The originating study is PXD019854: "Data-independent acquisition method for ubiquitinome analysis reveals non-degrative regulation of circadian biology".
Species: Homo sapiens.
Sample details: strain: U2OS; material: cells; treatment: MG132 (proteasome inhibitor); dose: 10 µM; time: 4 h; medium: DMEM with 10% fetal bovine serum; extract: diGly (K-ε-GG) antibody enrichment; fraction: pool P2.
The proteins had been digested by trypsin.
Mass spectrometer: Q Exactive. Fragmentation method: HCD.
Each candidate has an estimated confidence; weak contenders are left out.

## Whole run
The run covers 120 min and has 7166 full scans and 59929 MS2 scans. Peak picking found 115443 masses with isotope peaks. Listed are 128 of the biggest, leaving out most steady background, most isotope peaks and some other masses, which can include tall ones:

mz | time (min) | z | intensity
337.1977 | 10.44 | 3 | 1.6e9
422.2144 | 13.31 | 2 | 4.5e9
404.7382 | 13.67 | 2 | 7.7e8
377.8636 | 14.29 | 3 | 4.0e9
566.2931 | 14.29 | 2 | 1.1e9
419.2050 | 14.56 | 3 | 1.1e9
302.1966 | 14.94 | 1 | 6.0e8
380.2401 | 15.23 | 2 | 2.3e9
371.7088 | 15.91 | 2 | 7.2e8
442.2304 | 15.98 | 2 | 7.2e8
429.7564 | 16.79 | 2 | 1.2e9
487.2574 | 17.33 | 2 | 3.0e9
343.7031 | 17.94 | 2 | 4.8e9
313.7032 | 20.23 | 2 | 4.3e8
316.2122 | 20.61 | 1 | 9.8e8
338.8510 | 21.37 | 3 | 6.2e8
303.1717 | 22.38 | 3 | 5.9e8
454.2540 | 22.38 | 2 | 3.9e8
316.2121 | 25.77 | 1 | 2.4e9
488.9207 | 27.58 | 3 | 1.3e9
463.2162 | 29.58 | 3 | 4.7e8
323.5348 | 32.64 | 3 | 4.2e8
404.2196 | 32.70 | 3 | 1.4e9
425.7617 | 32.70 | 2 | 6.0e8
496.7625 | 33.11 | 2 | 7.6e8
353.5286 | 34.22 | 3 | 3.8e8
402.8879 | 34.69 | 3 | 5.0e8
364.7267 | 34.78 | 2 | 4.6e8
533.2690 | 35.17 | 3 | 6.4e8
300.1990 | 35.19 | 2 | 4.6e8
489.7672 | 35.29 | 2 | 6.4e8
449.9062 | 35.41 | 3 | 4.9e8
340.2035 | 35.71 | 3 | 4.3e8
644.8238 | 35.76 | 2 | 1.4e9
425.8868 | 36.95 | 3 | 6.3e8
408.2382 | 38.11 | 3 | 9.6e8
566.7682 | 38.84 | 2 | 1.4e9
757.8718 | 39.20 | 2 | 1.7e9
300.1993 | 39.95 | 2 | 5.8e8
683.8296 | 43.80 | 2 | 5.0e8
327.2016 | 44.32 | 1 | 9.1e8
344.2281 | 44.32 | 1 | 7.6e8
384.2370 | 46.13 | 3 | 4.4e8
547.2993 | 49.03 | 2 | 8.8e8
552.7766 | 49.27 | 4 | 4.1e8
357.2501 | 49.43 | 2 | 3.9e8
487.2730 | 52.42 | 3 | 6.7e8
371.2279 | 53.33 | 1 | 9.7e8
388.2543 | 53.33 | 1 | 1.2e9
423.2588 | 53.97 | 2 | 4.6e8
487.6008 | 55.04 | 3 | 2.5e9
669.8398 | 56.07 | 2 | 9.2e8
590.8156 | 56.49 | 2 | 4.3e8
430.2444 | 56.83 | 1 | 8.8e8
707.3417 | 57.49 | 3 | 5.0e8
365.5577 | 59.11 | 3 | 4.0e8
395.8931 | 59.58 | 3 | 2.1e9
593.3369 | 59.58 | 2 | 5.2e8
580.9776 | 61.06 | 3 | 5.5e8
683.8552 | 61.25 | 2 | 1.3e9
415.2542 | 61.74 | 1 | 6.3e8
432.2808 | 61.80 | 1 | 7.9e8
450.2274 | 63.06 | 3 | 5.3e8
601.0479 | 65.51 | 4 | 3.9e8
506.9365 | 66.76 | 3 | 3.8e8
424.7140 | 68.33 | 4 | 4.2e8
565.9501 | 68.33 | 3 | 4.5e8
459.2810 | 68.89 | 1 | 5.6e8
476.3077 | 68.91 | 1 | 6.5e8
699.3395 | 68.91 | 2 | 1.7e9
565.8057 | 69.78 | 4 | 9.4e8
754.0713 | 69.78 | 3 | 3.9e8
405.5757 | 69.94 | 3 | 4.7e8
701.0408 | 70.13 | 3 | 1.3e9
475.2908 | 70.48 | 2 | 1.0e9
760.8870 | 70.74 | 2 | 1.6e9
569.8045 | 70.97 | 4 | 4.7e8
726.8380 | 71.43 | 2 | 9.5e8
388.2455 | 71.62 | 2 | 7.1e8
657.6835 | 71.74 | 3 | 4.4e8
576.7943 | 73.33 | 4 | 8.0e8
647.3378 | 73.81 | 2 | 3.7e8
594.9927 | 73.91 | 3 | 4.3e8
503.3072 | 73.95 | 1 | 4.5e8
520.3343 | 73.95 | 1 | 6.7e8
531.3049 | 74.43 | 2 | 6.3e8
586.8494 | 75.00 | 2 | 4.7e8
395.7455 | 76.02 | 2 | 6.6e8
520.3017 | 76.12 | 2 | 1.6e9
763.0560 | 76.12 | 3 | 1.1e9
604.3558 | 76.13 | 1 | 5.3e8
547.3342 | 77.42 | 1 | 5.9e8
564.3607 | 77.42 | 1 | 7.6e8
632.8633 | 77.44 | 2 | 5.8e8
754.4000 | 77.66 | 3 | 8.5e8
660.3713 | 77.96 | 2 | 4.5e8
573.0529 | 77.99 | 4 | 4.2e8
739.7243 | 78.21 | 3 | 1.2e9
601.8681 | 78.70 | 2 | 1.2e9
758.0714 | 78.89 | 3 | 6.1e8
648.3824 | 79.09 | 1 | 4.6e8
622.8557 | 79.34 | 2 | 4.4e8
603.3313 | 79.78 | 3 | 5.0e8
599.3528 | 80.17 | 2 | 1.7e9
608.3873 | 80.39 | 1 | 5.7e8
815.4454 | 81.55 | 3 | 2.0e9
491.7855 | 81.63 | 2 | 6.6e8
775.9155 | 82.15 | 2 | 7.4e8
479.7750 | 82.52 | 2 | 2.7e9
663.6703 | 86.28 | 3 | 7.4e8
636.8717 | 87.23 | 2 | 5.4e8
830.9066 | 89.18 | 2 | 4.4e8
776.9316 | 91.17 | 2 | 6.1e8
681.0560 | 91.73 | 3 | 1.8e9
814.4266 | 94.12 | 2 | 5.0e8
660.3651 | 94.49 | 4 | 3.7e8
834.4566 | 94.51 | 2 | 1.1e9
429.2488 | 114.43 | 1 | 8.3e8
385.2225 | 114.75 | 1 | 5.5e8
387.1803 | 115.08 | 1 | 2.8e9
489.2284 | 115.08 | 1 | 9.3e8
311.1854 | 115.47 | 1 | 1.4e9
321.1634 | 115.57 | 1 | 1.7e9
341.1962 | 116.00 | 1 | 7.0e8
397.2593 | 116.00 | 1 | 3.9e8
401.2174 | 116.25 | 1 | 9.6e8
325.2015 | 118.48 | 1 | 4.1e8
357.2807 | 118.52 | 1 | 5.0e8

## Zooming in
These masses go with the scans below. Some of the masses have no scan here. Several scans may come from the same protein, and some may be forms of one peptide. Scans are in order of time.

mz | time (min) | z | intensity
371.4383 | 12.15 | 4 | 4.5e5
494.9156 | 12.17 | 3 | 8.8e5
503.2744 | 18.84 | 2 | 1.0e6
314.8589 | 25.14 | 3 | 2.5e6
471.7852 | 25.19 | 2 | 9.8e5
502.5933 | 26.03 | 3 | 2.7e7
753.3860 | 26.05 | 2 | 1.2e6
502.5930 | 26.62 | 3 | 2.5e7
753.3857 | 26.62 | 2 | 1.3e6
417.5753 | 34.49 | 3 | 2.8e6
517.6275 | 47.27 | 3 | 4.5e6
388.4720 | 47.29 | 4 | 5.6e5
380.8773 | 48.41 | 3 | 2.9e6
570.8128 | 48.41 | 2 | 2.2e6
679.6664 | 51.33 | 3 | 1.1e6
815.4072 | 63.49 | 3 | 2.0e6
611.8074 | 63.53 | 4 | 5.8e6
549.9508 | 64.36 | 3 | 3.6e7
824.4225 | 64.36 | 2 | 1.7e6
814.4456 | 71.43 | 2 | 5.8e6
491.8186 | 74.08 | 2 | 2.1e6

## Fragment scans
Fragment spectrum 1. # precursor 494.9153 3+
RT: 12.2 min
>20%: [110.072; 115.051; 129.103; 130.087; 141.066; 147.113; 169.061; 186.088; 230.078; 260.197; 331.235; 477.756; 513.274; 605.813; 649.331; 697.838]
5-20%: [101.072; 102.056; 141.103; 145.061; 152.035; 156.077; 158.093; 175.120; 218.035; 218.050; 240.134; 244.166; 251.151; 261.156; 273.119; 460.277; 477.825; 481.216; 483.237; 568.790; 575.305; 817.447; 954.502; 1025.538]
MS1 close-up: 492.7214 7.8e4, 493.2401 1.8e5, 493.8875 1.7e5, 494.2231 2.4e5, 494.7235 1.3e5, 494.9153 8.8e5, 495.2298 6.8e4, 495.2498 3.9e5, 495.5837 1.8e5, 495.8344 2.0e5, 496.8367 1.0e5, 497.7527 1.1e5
Matched peaks:
* 129.103 = y1-H2O
* 147.113 = y1
* 649.331 = y11^2+
* 169.061 = b2-NH3
* 186.088 = b2
* 130.087 = y1-NH3
* 110.072 = immonium H
* 605.813 = y10^2+
* 697.838 = y12-NH3^2+
* 260.197 = y2
* 513.274 = y8^2+
* 477.756 = y7^2+
* 331.235 = y3
* 101.072 = immonium Q
* 817.447 = y6
* 460.277 = y4
* 102.056 = immonium E
* 273.119 = b3
* 158.093 = a2
* 954.502 = y7
* 575.305 = y5
* 145.061 = int(SG)
* 568.790 = y9-NH3^2+
* 1025.538 = y8
Ranked matches:
1) ANSGQAHK[GG]DEALK - secure, 99%
Source protein: Angiomotin-like protein 1 (AMOTL1, Q8IY63)

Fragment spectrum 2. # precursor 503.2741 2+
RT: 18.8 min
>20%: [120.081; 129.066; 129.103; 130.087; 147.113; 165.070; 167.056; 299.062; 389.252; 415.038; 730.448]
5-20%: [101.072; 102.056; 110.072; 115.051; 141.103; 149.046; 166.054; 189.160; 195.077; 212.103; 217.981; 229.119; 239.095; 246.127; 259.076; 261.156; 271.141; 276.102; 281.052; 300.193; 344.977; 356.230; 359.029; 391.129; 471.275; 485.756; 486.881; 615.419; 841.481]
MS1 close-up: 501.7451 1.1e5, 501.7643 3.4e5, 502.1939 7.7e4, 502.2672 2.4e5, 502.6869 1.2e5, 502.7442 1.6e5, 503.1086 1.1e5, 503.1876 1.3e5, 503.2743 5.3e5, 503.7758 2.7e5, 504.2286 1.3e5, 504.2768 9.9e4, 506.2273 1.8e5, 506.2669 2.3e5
Matched peaks:
* 129.103 = y1-H2O
* 147.113 = y1
* 389.252 = y2
* 730.448 = y5
* 130.087 = y1-NH3
* 615.419 = y4
* 276.102 = b2
* 101.072 = immonium Q
* 391.129 = b3
* 471.275 = precursor-CH4SO^2+
* 212.103 = b2-CH4SO
* 259.076 = b2-NH3
* 841.481 = y6-NH3
Ranked matches:
1) M[Oxidation]QDLLK[GG]K - favoured, 80%
Source protein: Caspase-7 (CASP7, P55210), if the peptide is right

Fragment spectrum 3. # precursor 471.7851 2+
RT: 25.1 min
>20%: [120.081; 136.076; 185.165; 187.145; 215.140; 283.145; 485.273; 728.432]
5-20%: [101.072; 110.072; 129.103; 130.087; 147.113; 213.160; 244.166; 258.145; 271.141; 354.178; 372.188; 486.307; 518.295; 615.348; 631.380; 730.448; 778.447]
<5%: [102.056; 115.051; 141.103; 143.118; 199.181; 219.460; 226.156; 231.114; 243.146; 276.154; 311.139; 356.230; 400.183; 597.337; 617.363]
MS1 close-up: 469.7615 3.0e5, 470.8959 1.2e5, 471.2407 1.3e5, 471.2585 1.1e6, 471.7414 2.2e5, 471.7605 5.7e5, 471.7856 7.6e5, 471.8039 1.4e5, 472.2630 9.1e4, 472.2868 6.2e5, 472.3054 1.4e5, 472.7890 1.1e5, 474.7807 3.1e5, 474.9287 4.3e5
Matched peaks:
* 187.145 = a2
* 728.432 = y5
* 215.140 = b2
* 485.273 = int(LEK[GG])
* 244.166 = y2
* 129.103 = y1-H2O
* 486.307 = y3
* 615.348 = y4
* 372.188 = int(EK[GG])
* 147.113 = y1
* 130.087 = y1-NH3
* 778.447 = b6-H2O
* 354.178 = int(EK[GG]-H2O)
* 226.156 = y2-H2O
* 597.337 = y4-H2O
* 102.056 = immonium E
Ranked matches:
1) TLLEK[GG]PK - secure, 99%
Source protein: Caspase-7 (CASP7, P55210)

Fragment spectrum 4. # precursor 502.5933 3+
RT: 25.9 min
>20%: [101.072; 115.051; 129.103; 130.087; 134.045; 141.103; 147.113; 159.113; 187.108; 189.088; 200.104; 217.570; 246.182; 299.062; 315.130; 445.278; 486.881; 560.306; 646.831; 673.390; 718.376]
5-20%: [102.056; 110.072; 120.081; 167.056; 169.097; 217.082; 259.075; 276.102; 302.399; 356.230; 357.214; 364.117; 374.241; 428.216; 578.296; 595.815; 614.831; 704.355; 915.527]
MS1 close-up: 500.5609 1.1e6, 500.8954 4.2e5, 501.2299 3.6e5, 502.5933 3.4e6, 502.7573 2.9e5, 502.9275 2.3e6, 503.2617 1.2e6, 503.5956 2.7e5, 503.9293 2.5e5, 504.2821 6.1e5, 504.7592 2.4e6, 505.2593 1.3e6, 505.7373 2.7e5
Matched peaks:
* 560.306 = y5
* 673.390 = y6
* 147.113 = y1
* 445.278 = y4
* 246.182 = y2
* 159.113 = a2
* 129.103 = y1-H2O
* 130.087 = y1-NH3
* 187.108 = b2
* 101.072 = immonium Q
* 315.130 = int(DAQ)
* 189.088 = int(SE-CO)
* 200.104 = int(AQ)
* 915.527 = y7
* 276.102 = int(M[Oxidation]Q)
* 356.230 = y3-H2O
* 428.216 = int(LDAQ)
* 374.241 = y3
* 357.214 = y3-NH3
* 217.082 = int(SE)
* 364.117 = int(SEM[Oxidation])
* 595.815 = y9^2+
* 102.056 = immonium E
* 169.097 = b2-H2O
Ranked matches:
1) VSEM[Oxidation]QK[GG]LDAQVK - secure, 99%
Source protein: Dolichyl-diphosphooligosaccharide--protein glycosyltransferase subunit 1 (RPN1, P04843)

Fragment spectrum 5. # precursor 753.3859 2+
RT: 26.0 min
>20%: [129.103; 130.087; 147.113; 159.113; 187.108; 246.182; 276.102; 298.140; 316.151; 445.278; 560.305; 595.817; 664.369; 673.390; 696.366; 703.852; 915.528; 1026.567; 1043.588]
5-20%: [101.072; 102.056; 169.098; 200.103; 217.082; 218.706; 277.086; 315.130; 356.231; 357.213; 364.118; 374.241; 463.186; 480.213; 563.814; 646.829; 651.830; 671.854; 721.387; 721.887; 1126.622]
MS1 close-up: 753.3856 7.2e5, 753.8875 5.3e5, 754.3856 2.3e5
The same neutral mass as scan 4, in a different charge state and at about the same time. The peaks in common include scan 4's y1, y2, y3, y4, y5, y6, y7 and y9^2+.
Matched peaks:
* 673.390 = y6
* 445.278 = y4
* 560.305 = y5
* 147.113 = y1
* 246.182 = y2
* 915.528 = y7
* 129.103 = y1-H2O
* 298.140 = b3-H2O
* 130.087 = y1-NH3
* 595.817 = y9^2+
* 1026.567 = y8-NH3
* 159.113 = a2
* 703.852 = y11^2+
* 316.151 = b3
* 187.108 = b2
* 276.102 = int(M[Oxidation]Q)
* 1043.588 = y8
* 374.241 = y3
* 356.231 = y3-H2O
* 169.098 = b2-H2O
* 364.118 = int(SEM[Oxidation])
* 102.056 = immonium E
* 357.213 = y3-NH3
* 277.086 = int(EM[Oxidation])
* 651.830 = y10-NH3^2+
* 101.072 = immonium Q
* 217.082 = int(SE)
* 200.103 = int(AQ)
* 463.186 = b4
* 721.887 = precursor-CH4SO^2+ isotope
* 671.854 = y11-CH4SO^2+
* 721.387 = precursor-CH4SO^2+
* 315.130 = int(DAQ)
* 1126.622 = y9-CH4SO
* 563.814 = y9-CH4SO^2+
Ranked matches:
1) VSEM[Oxidation]QK[GG]LDAQVK - secure, 99%
Source protein: Dolichyl-diphosphooligosaccharide--protein glycosyltransferase subunit 1 (RPN1, P04843)

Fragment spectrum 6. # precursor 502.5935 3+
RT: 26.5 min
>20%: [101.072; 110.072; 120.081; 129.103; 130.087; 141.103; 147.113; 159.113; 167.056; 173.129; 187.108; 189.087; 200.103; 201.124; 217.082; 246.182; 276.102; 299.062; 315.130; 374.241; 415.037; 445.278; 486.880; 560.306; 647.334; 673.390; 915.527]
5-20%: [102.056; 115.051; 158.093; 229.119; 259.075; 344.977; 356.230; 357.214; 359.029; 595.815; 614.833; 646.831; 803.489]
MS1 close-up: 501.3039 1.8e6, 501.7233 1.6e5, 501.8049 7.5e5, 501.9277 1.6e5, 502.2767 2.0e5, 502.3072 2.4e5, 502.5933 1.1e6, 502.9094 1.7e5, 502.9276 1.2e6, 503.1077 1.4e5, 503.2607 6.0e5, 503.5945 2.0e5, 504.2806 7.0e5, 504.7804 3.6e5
The same precursor as scan 4. Recurring here: that scan's y1, y2, y3, y4, y5, y6, y7 and y9^2+.
Matched peaks:
* 560.306 = y5
* 673.390 = y6
* 147.113 = y1
* 445.278 = y4
* 246.182 = y2
* 129.103 = y1-H2O
* 159.113 = a2
* 130.087 = y1-NH3
* 187.108 = b2
* 315.130 = int(DAQ)
* 101.072 = immonium Q
* 276.102 = int(M[Oxidation]Q)
* 217.082 = int(SE)
* 201.124 = int(LD-CO)
* 915.527 = y7
* 200.103 = int(AQ)
* 374.241 = y3
* 189.087 = int(SE-CO)
* 356.230 = y3-H2O
* 595.815 = y9^2+
* 102.056 = immonium E
* 229.119 = int(LD)
* 357.214 = y3-NH3
Ranked matches:
1) VSEM[Oxidation]QK[GG]LDAQVK - secure, 99%
Source protein: Dolichyl-diphosphooligosaccharide--protein glycosyltransferase subunit 1 (RPN1, P04843)

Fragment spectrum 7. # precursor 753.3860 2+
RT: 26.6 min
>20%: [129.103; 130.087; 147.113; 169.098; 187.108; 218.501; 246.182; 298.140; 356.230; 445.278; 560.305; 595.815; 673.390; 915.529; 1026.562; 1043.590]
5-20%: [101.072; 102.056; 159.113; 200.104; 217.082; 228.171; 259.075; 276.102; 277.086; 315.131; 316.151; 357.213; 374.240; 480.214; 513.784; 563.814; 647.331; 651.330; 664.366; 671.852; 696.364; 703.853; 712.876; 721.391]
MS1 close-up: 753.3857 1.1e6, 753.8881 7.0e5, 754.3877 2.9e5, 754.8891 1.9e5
Same precursor as scan 5. The peaks in common include that scan's y3, y4, y5, y6, y7, y8, y9^2+ and y11^2+.
Matched peaks:
* 673.390 = y6
* 445.278 = y4
* 147.113 = y1
* 246.182 = y2
* 560.305 = y5
* 915.529 = y7
* 129.103 = y1-H2O
* 130.087 = y1-NH3
* 595.815 = y9^2+
* 298.140 = b3-H2O
* 187.108 = b2
* 356.230 = y3-H2O
* 1026.562 = y8-NH3
* 169.098 = b2-H2O
* 1043.590 = y8
* 159.113 = a2
* 703.853 = y11^2+
* 374.240 = y3
* 316.151 = b3
* 101.072 = immonium Q
* 651.330 = y10-H2O^2+
* 721.391 = precursor-CH4SO^2+
* 102.056 = immonium E
* 200.104 = int(AQ)
* 357.213 = y3-NH3
* 315.131 = int(DAQ)
* 513.784 = y8-NH3^2+
* 276.102 = int(M[Oxidation]Q)
* 671.852 = y11-CH4SO^2+
* 277.086 = int(EM[Oxidation])
* 217.082 = int(SE)
* 563.814 = y9-CH4SO^2+
* 228.171 = y2-H2O
* 259.075 = int(EM[Oxidation]-H2O)
Ranked matches:
1) VSEM[Oxidation]QK[GG]LDAQVK - secure, 99%
Source protein: Dolichyl-diphosphooligosaccharide--protein glycosyltransferase subunit 1 (RPN1, P04843)

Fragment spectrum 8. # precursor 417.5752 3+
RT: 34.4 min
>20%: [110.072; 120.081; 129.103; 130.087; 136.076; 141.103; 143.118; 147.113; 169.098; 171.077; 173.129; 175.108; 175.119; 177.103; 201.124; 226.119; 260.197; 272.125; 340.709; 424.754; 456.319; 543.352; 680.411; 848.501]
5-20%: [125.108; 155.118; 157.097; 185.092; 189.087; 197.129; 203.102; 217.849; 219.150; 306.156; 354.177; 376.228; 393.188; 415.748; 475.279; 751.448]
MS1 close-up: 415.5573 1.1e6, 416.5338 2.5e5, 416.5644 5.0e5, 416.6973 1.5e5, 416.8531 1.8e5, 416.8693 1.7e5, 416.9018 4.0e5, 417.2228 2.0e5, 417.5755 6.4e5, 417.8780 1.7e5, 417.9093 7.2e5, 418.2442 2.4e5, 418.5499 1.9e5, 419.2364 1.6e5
Matched peaks:
* 424.754 = y8^2+
* 130.087 = y1-NH3
* 147.113 = y1
* 129.103 = y1-H2O
* 173.129 = a2
* 110.072 = immonium H
* 848.501 = y8
* 456.319 = y4
* 340.709 = y6^2+
* 260.197 = y2
* 201.124 = b2
* 141.103 = int(PA-CO)
* 171.077 = int(ST-H2O)
* 543.352 = y5
* 175.108 = int(TT-CO)
* 680.411 = y6
* 169.098 = int(PA)
* 475.279 = y9^2+
* 157.097 = int(SP-CO)
* 393.188 = int(PAHS)
* 751.448 = y7
* 306.156 = int(PAH)
* 189.087 = int(ST)
* 197.129 = int(PV)
* 203.102 = int(TT)
* 415.748 = y8-H2O^2+
* 376.228 = y7^2+
* 185.092 = int(SP)
Ranked matches:
1) LSTTPAHSPVLK - secure, 99%
Source protein: Angiomotin-like protein 1 (AMOTL1, Q8IY63)

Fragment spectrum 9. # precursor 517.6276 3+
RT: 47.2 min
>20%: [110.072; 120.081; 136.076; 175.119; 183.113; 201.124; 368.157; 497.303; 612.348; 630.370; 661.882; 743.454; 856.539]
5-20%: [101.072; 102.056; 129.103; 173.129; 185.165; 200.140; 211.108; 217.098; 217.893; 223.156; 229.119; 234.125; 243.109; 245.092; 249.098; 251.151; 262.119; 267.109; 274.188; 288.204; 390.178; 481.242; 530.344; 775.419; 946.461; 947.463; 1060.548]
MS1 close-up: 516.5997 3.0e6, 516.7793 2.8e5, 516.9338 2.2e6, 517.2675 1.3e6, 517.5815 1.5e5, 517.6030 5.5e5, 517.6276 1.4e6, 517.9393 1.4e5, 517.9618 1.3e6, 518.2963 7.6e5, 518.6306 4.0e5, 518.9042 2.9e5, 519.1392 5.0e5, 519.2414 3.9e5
Matched peaks:
* 201.124 = a2
* 743.454 = y5
* 497.303 = y7^2+
* 110.072 = immonium H
* 175.119 = y1
* 630.370 = y4
* 856.539 = y6
* 612.348 = y9^2+
* 368.157 = int(TEH)
* 661.882 = y10^2+
* 274.188 = y2
* 251.151 = int(HL)
* 102.056 = a1
* 211.108 = b2-H2O
* 229.119 = b2
* 249.098 = int(EH-H2O)
* 481.242 = int(TEHL)
* 267.109 = int(EH)
* 223.156 = int(HL-CO)
Ranked matches:
1) EVVTEHLINK[GG]VR - secure, 99%
Source protein: Cullin-3 (CUL3, Q13618)

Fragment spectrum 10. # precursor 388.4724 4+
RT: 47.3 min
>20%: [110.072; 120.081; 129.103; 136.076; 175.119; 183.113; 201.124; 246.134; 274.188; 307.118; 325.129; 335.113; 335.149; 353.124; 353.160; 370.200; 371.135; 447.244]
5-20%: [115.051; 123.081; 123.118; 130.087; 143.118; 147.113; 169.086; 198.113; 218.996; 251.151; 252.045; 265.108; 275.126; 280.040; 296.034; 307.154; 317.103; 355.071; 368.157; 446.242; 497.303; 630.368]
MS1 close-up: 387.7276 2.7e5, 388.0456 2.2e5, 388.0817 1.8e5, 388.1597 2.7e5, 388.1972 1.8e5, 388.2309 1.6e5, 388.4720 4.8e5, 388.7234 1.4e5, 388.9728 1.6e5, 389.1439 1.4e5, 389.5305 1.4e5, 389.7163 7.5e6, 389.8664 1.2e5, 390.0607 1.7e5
The same neutral mass as scan 9, in a different charge state and at about the same time. The peaks in common include that scan's y1, y2, y4 and y7^2+.
Matched peaks:
* 110.072 = immonium H
* 175.119 = y1
* 274.188 = y2
* 201.124 = a2
* 497.303 = y7^2+
* 630.368 = y4
Ranked matches:
1) EVVTEHLINK[GG]VR - probable, 90%
Source protein: Cullin-3 (CUL3, Q13618)

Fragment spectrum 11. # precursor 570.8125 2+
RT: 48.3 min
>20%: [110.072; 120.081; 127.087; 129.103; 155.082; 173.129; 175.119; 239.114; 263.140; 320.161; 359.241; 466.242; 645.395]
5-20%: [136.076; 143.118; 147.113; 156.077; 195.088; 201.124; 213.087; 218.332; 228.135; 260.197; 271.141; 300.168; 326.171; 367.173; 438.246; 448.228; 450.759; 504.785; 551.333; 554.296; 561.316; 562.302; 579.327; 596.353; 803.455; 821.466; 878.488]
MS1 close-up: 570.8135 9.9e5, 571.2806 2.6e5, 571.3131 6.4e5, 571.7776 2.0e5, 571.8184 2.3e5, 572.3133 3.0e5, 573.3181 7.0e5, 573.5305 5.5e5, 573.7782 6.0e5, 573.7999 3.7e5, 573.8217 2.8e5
Matched peaks:
* 263.140 = y2
* 110.072 = immonium H
* 155.082 = int(GP)
* 320.161 = y3
* 239.114 = b2
* 127.087 = int(GP-CO)
* 120.081 = immonium F
* 466.242 = b5
* 579.327 = b6
* 367.173 = b4
* 561.316 = b6-H2O
* 803.455 = b7-H2O
* 821.466 = b7
* 300.168 = int(K[GG]G)
* 438.246 = a5
* 228.135 = int(GAV)
* 562.302 = y4
* 448.228 = b5-H2O
* 878.488 = b8
* 551.333 = a6
Ranked matches:
1) HTGAVLK[GG]GPF - secure, 99%
Source protein: Dolichyl-diphosphooligosaccharide--protein glycosyltransferase subunit 1 (RPN1, P04843)

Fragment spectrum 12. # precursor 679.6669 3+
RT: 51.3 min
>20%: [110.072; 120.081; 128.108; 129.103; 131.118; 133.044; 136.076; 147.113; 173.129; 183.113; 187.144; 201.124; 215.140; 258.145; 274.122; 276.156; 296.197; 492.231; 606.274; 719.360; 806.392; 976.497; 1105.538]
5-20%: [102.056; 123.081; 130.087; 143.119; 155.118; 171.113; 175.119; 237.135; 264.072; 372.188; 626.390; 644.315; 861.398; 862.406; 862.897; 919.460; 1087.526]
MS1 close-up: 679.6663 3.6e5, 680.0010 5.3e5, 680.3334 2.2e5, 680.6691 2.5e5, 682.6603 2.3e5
Matched peaks:
* 173.129 = a2
* 806.392 = y7
* 201.124 = b2
* 976.497 = y9
* 187.144 = int(TL-CO)
* 606.274 = y5
* 183.113 = b2-H2O
* 296.197 = b3-H2O
* 129.103 = y1-H2O
* 719.360 = y6
* 147.113 = y1
* 258.145 = y2-H2O
* 492.231 = y4
* 133.044 = immonium C(cam)
* 276.156 = y2
* 215.140 = int(TL)
* 1105.538 = y10
* 274.122 = int(LC[Carbamidomethyl])
* 130.087 = y1-NH3
* 102.056 = immonium E
* 372.188 = int(EK[GG])
* 143.119 = int(GL-CO)
* 171.113 = int(GL)
* 1087.526 = y10-H2O
Ranked matches:
1) VTLC[Carbamidomethyl]SEK[GG]EGLSLNSEEK - secure, 99%
Source protein: Peroxisome proliferator-activated receptor gamma coactivator-related protein 1 (PPRC1, Q5VV67)

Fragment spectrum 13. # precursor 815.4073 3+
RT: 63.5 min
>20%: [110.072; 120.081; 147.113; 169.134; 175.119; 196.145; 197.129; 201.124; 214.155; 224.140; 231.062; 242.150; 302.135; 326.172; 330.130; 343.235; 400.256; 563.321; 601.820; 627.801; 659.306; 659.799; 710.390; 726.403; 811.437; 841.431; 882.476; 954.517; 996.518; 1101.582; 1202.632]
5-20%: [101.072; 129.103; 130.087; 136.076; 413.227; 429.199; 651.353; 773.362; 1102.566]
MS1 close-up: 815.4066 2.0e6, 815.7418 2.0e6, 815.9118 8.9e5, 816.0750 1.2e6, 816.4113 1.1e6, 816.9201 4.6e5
Matched peaks:
* 214.155 = a2
* 841.431 = b7-NH3
* 400.256 = y4
* 197.129 = int(PV)
* 659.799 = b12-NH3^2+
* 110.072 = immonium H
* 343.235 = y3
* 811.437 = y7
* 563.321 = y5
* 659.306 = b12-H2O^2+
* 996.518 = y9
* 882.476 = y8
* 147.113 = y1
* 242.150 = b2
* 169.134 = int(PV-CO)
* 710.390 = y6
* 224.140 = b2-H2O
* 326.172 = b3-NH3
* 120.081 = immonium F
* 129.103 = y1-H2O
* 130.087 = y1-NH3
* 101.072 = a1
* 136.076 = immonium Y
* 773.362 = b14-NH3^2+
Ranked matches:
1) QLTLQHHM[Oxidation]GSADLNATFYGPVK - probable, 90%
Source protein: Cullin-3 (CUL3, Q13618)

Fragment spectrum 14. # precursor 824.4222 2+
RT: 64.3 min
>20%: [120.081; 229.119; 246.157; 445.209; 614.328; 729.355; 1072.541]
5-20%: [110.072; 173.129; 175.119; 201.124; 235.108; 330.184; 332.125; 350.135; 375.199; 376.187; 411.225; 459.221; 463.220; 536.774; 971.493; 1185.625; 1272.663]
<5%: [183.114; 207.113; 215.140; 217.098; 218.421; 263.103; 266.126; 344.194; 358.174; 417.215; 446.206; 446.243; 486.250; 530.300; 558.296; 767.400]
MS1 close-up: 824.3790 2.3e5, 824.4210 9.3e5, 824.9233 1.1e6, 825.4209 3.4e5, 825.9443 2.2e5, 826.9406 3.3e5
Matched peaks:
* 614.328 = y6
* 120.081 = immonium F
* 1072.541 = y9
* 729.355 = y7
* 246.157 = y2
* 445.209 = b4-H2O
* 229.119 = b2
* 971.493 = y8
* 235.108 = int(FS)
* 463.220 = b4
* 536.774 = y9^2+
* 201.124 = a2
* 332.125 = int(DFS-H2O)
* 376.187 = b3
* 175.119 = y1
* 1185.625 = y10
* 459.221 = int(TK[GG]D)
* 375.199 = y3
* 1272.663 = y11
* 350.135 = int(DFS)
* 217.098 = int(FS-H2O)
* 358.174 = b3-H2O
* 486.250 = y8^2+
* 263.103 = int(DF)
* 207.113 = int(FS-CO)
* 558.296 = b5-H2O
* 215.140 = int(IT)
* 344.194 = int(TK[GG])
Ranked matches:
1) LDFSITK[GG]DPAAEAR - secure, 99%
Source protein: Dolichyl-diphosphooligosaccharide--protein glycosyltransferase subunit 1 (RPN1, P04843)

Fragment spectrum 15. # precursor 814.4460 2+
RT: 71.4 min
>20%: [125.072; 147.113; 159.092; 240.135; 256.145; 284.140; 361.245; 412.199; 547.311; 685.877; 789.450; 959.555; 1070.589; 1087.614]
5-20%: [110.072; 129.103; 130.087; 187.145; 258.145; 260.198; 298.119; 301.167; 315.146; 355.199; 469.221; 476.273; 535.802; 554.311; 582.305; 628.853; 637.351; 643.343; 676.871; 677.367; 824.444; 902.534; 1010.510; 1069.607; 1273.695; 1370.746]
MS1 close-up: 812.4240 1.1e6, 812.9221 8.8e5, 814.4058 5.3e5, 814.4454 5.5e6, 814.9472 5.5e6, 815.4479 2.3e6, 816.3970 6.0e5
Matched peaks:
* 284.140 = int(PW)
* 685.877 = y11^2+
* 256.145 = int(PW-CO)
* 959.555 = y8
* 412.199 = int(PWQ)
* 240.135 = b3-H2O
* 147.113 = y1
* 1070.589 = y9-NH3
* 547.311 = y5
* 1087.614 = y9
* 361.245 = y3
* 789.450 = y6
* 159.092 = immonium W
* 129.103 = y1-H2O
* 1370.746 = y11
* 476.273 = y4
* 130.087 = y1-NH3
* 637.351 = y10^2+
* 260.198 = y2
* 677.367 = y11-NH3^2+
* 1273.695 = y10
* 902.534 = y7
* 469.221 = int(PWQG)
* 315.146 = int(WQ)
* 258.145 = b3
* 582.305 = int(PWQGL)
* 355.199 = b4
* 535.802 = y9-NH3^2+
* 824.444 = int(PWQGLK[GG])
* 1069.607 = y9-H2O
* 676.871 = y11-H2O^2+
Ranked matches:
1) GSLPWQGLK[GG]ADTLK - secure, 99%
Source protein: Casein kinase I isoform gamma-1 (CSNK1G1, Q9HCP0) (or a close relative)

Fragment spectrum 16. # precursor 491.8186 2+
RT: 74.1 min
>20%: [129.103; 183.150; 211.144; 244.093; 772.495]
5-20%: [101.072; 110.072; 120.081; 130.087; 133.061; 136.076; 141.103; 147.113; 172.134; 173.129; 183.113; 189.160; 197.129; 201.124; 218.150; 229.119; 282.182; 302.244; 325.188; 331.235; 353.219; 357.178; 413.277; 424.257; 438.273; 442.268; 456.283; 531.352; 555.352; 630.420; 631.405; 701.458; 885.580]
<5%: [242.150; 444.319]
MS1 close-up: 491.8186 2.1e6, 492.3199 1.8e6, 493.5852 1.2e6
Matched peaks:
* 183.150 = a2
* 211.144 = b2
* 129.103 = y1-H2O
* 772.495 = y8
* 130.087 = y1-NH3
* 282.182 = b3
* 147.113 = y1
* 201.124 = y2-NH3
* 353.219 = b4
* 218.150 = y2
* 331.235 = y3
* 531.352 = y5
* 701.458 = y7
* 885.580 = y9
* 630.420 = y6
* 413.277 = int(VSLL)
* 242.150 = int(AAV)
* 444.319 = y4
Ranked matches:
1) PLAAVSLLAK - secure, 99%
Source protein: Peroxisome proliferator-activated receptor gamma coactivator-related protein 1 (PPRC1, Q5VV67)

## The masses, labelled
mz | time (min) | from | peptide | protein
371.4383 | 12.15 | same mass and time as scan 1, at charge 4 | ANSGQAHK[GG]DEALK | AMOTL1
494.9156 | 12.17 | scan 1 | ANSGQAHK[GG]DEALK | AMOTL1
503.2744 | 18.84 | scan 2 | M[Oxidation]QDLLK[GG]K (uncertain) | CASP7, if the peptide is right
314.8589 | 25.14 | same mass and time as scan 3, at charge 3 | TLLEK[GG]PK | CASP7
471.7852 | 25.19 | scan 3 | TLLEK[GG]PK | CASP7
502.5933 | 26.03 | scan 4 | VSEM[Oxidation]QK[GG]LDAQVK | RPN1
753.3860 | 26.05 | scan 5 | VSEM[Oxidation]QK[GG]LDAQVK | RPN1
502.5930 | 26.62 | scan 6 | VSEM[Oxidation]QK[GG]LDAQVK | RPN1
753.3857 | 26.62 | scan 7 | VSEM[Oxidation]QK[GG]LDAQVK | RPN1
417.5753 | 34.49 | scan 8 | LSTTPAHSPVLK | AMOTL1
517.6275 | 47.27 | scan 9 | EVVTEHLINK[GG]VR | CUL3
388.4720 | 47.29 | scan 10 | EVVTEHLINK[GG]VR | CUL3
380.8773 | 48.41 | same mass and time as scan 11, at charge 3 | HTGAVLK[GG]GPF | RPN1
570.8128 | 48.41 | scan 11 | HTGAVLK[GG]GPF | RPN1
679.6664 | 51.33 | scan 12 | VTLC[Carbamidomethyl]SEK[GG]EGLSLNSEEK | PPRC1
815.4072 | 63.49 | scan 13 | QLTLQHHM[Oxidation]GSADLNATFYGPVK | CUL3
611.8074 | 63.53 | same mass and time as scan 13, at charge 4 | QLTLQHHM[Oxidation]GSADLNATFYGPVK | CUL3
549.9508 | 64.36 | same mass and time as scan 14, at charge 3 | LDFSITK[GG]DPAAEAR | RPN1
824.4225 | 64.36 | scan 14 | LDFSITK[GG]DPAAEAR | RPN1
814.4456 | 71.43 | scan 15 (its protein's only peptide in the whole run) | GSLPWQGLK[GG]ADTLK | CSNK1G1 (or a close relative) (rests on one peptide)
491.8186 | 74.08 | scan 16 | PLAAVSLLAK | PPRC1

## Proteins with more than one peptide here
- Scans 1 and 8: 2 peptides of Angiomotin-like protein 1 (AMOTL1, Q8IY63). These scans cover residues 239-251 and 899-910 of its 956 residues.
- Scans 4, 5, 6, 7, 11 and 14: 3 peptides of Dolichyl-diphosphooligosaccharide--protein glycosyltransferase subunit 1 (RPN1, P04843). These scans cover residues 252-261, 459-472 and 548-559 of its 607 residues.
- Scans 9, 10 and 13: 2 peptides of Cullin-3 (CUL3, Q13618). These scans cover residues 79-90 and 547-568 of its 768 residues.
- Scans 12 and 16: 2 peptides of Peroxisome proliferator-activated receptor gamma coactivator-related protein 1 (PPRC1, Q5VV67). These scans cover residues 405-421 and 1241-1250 of its 1664 residues.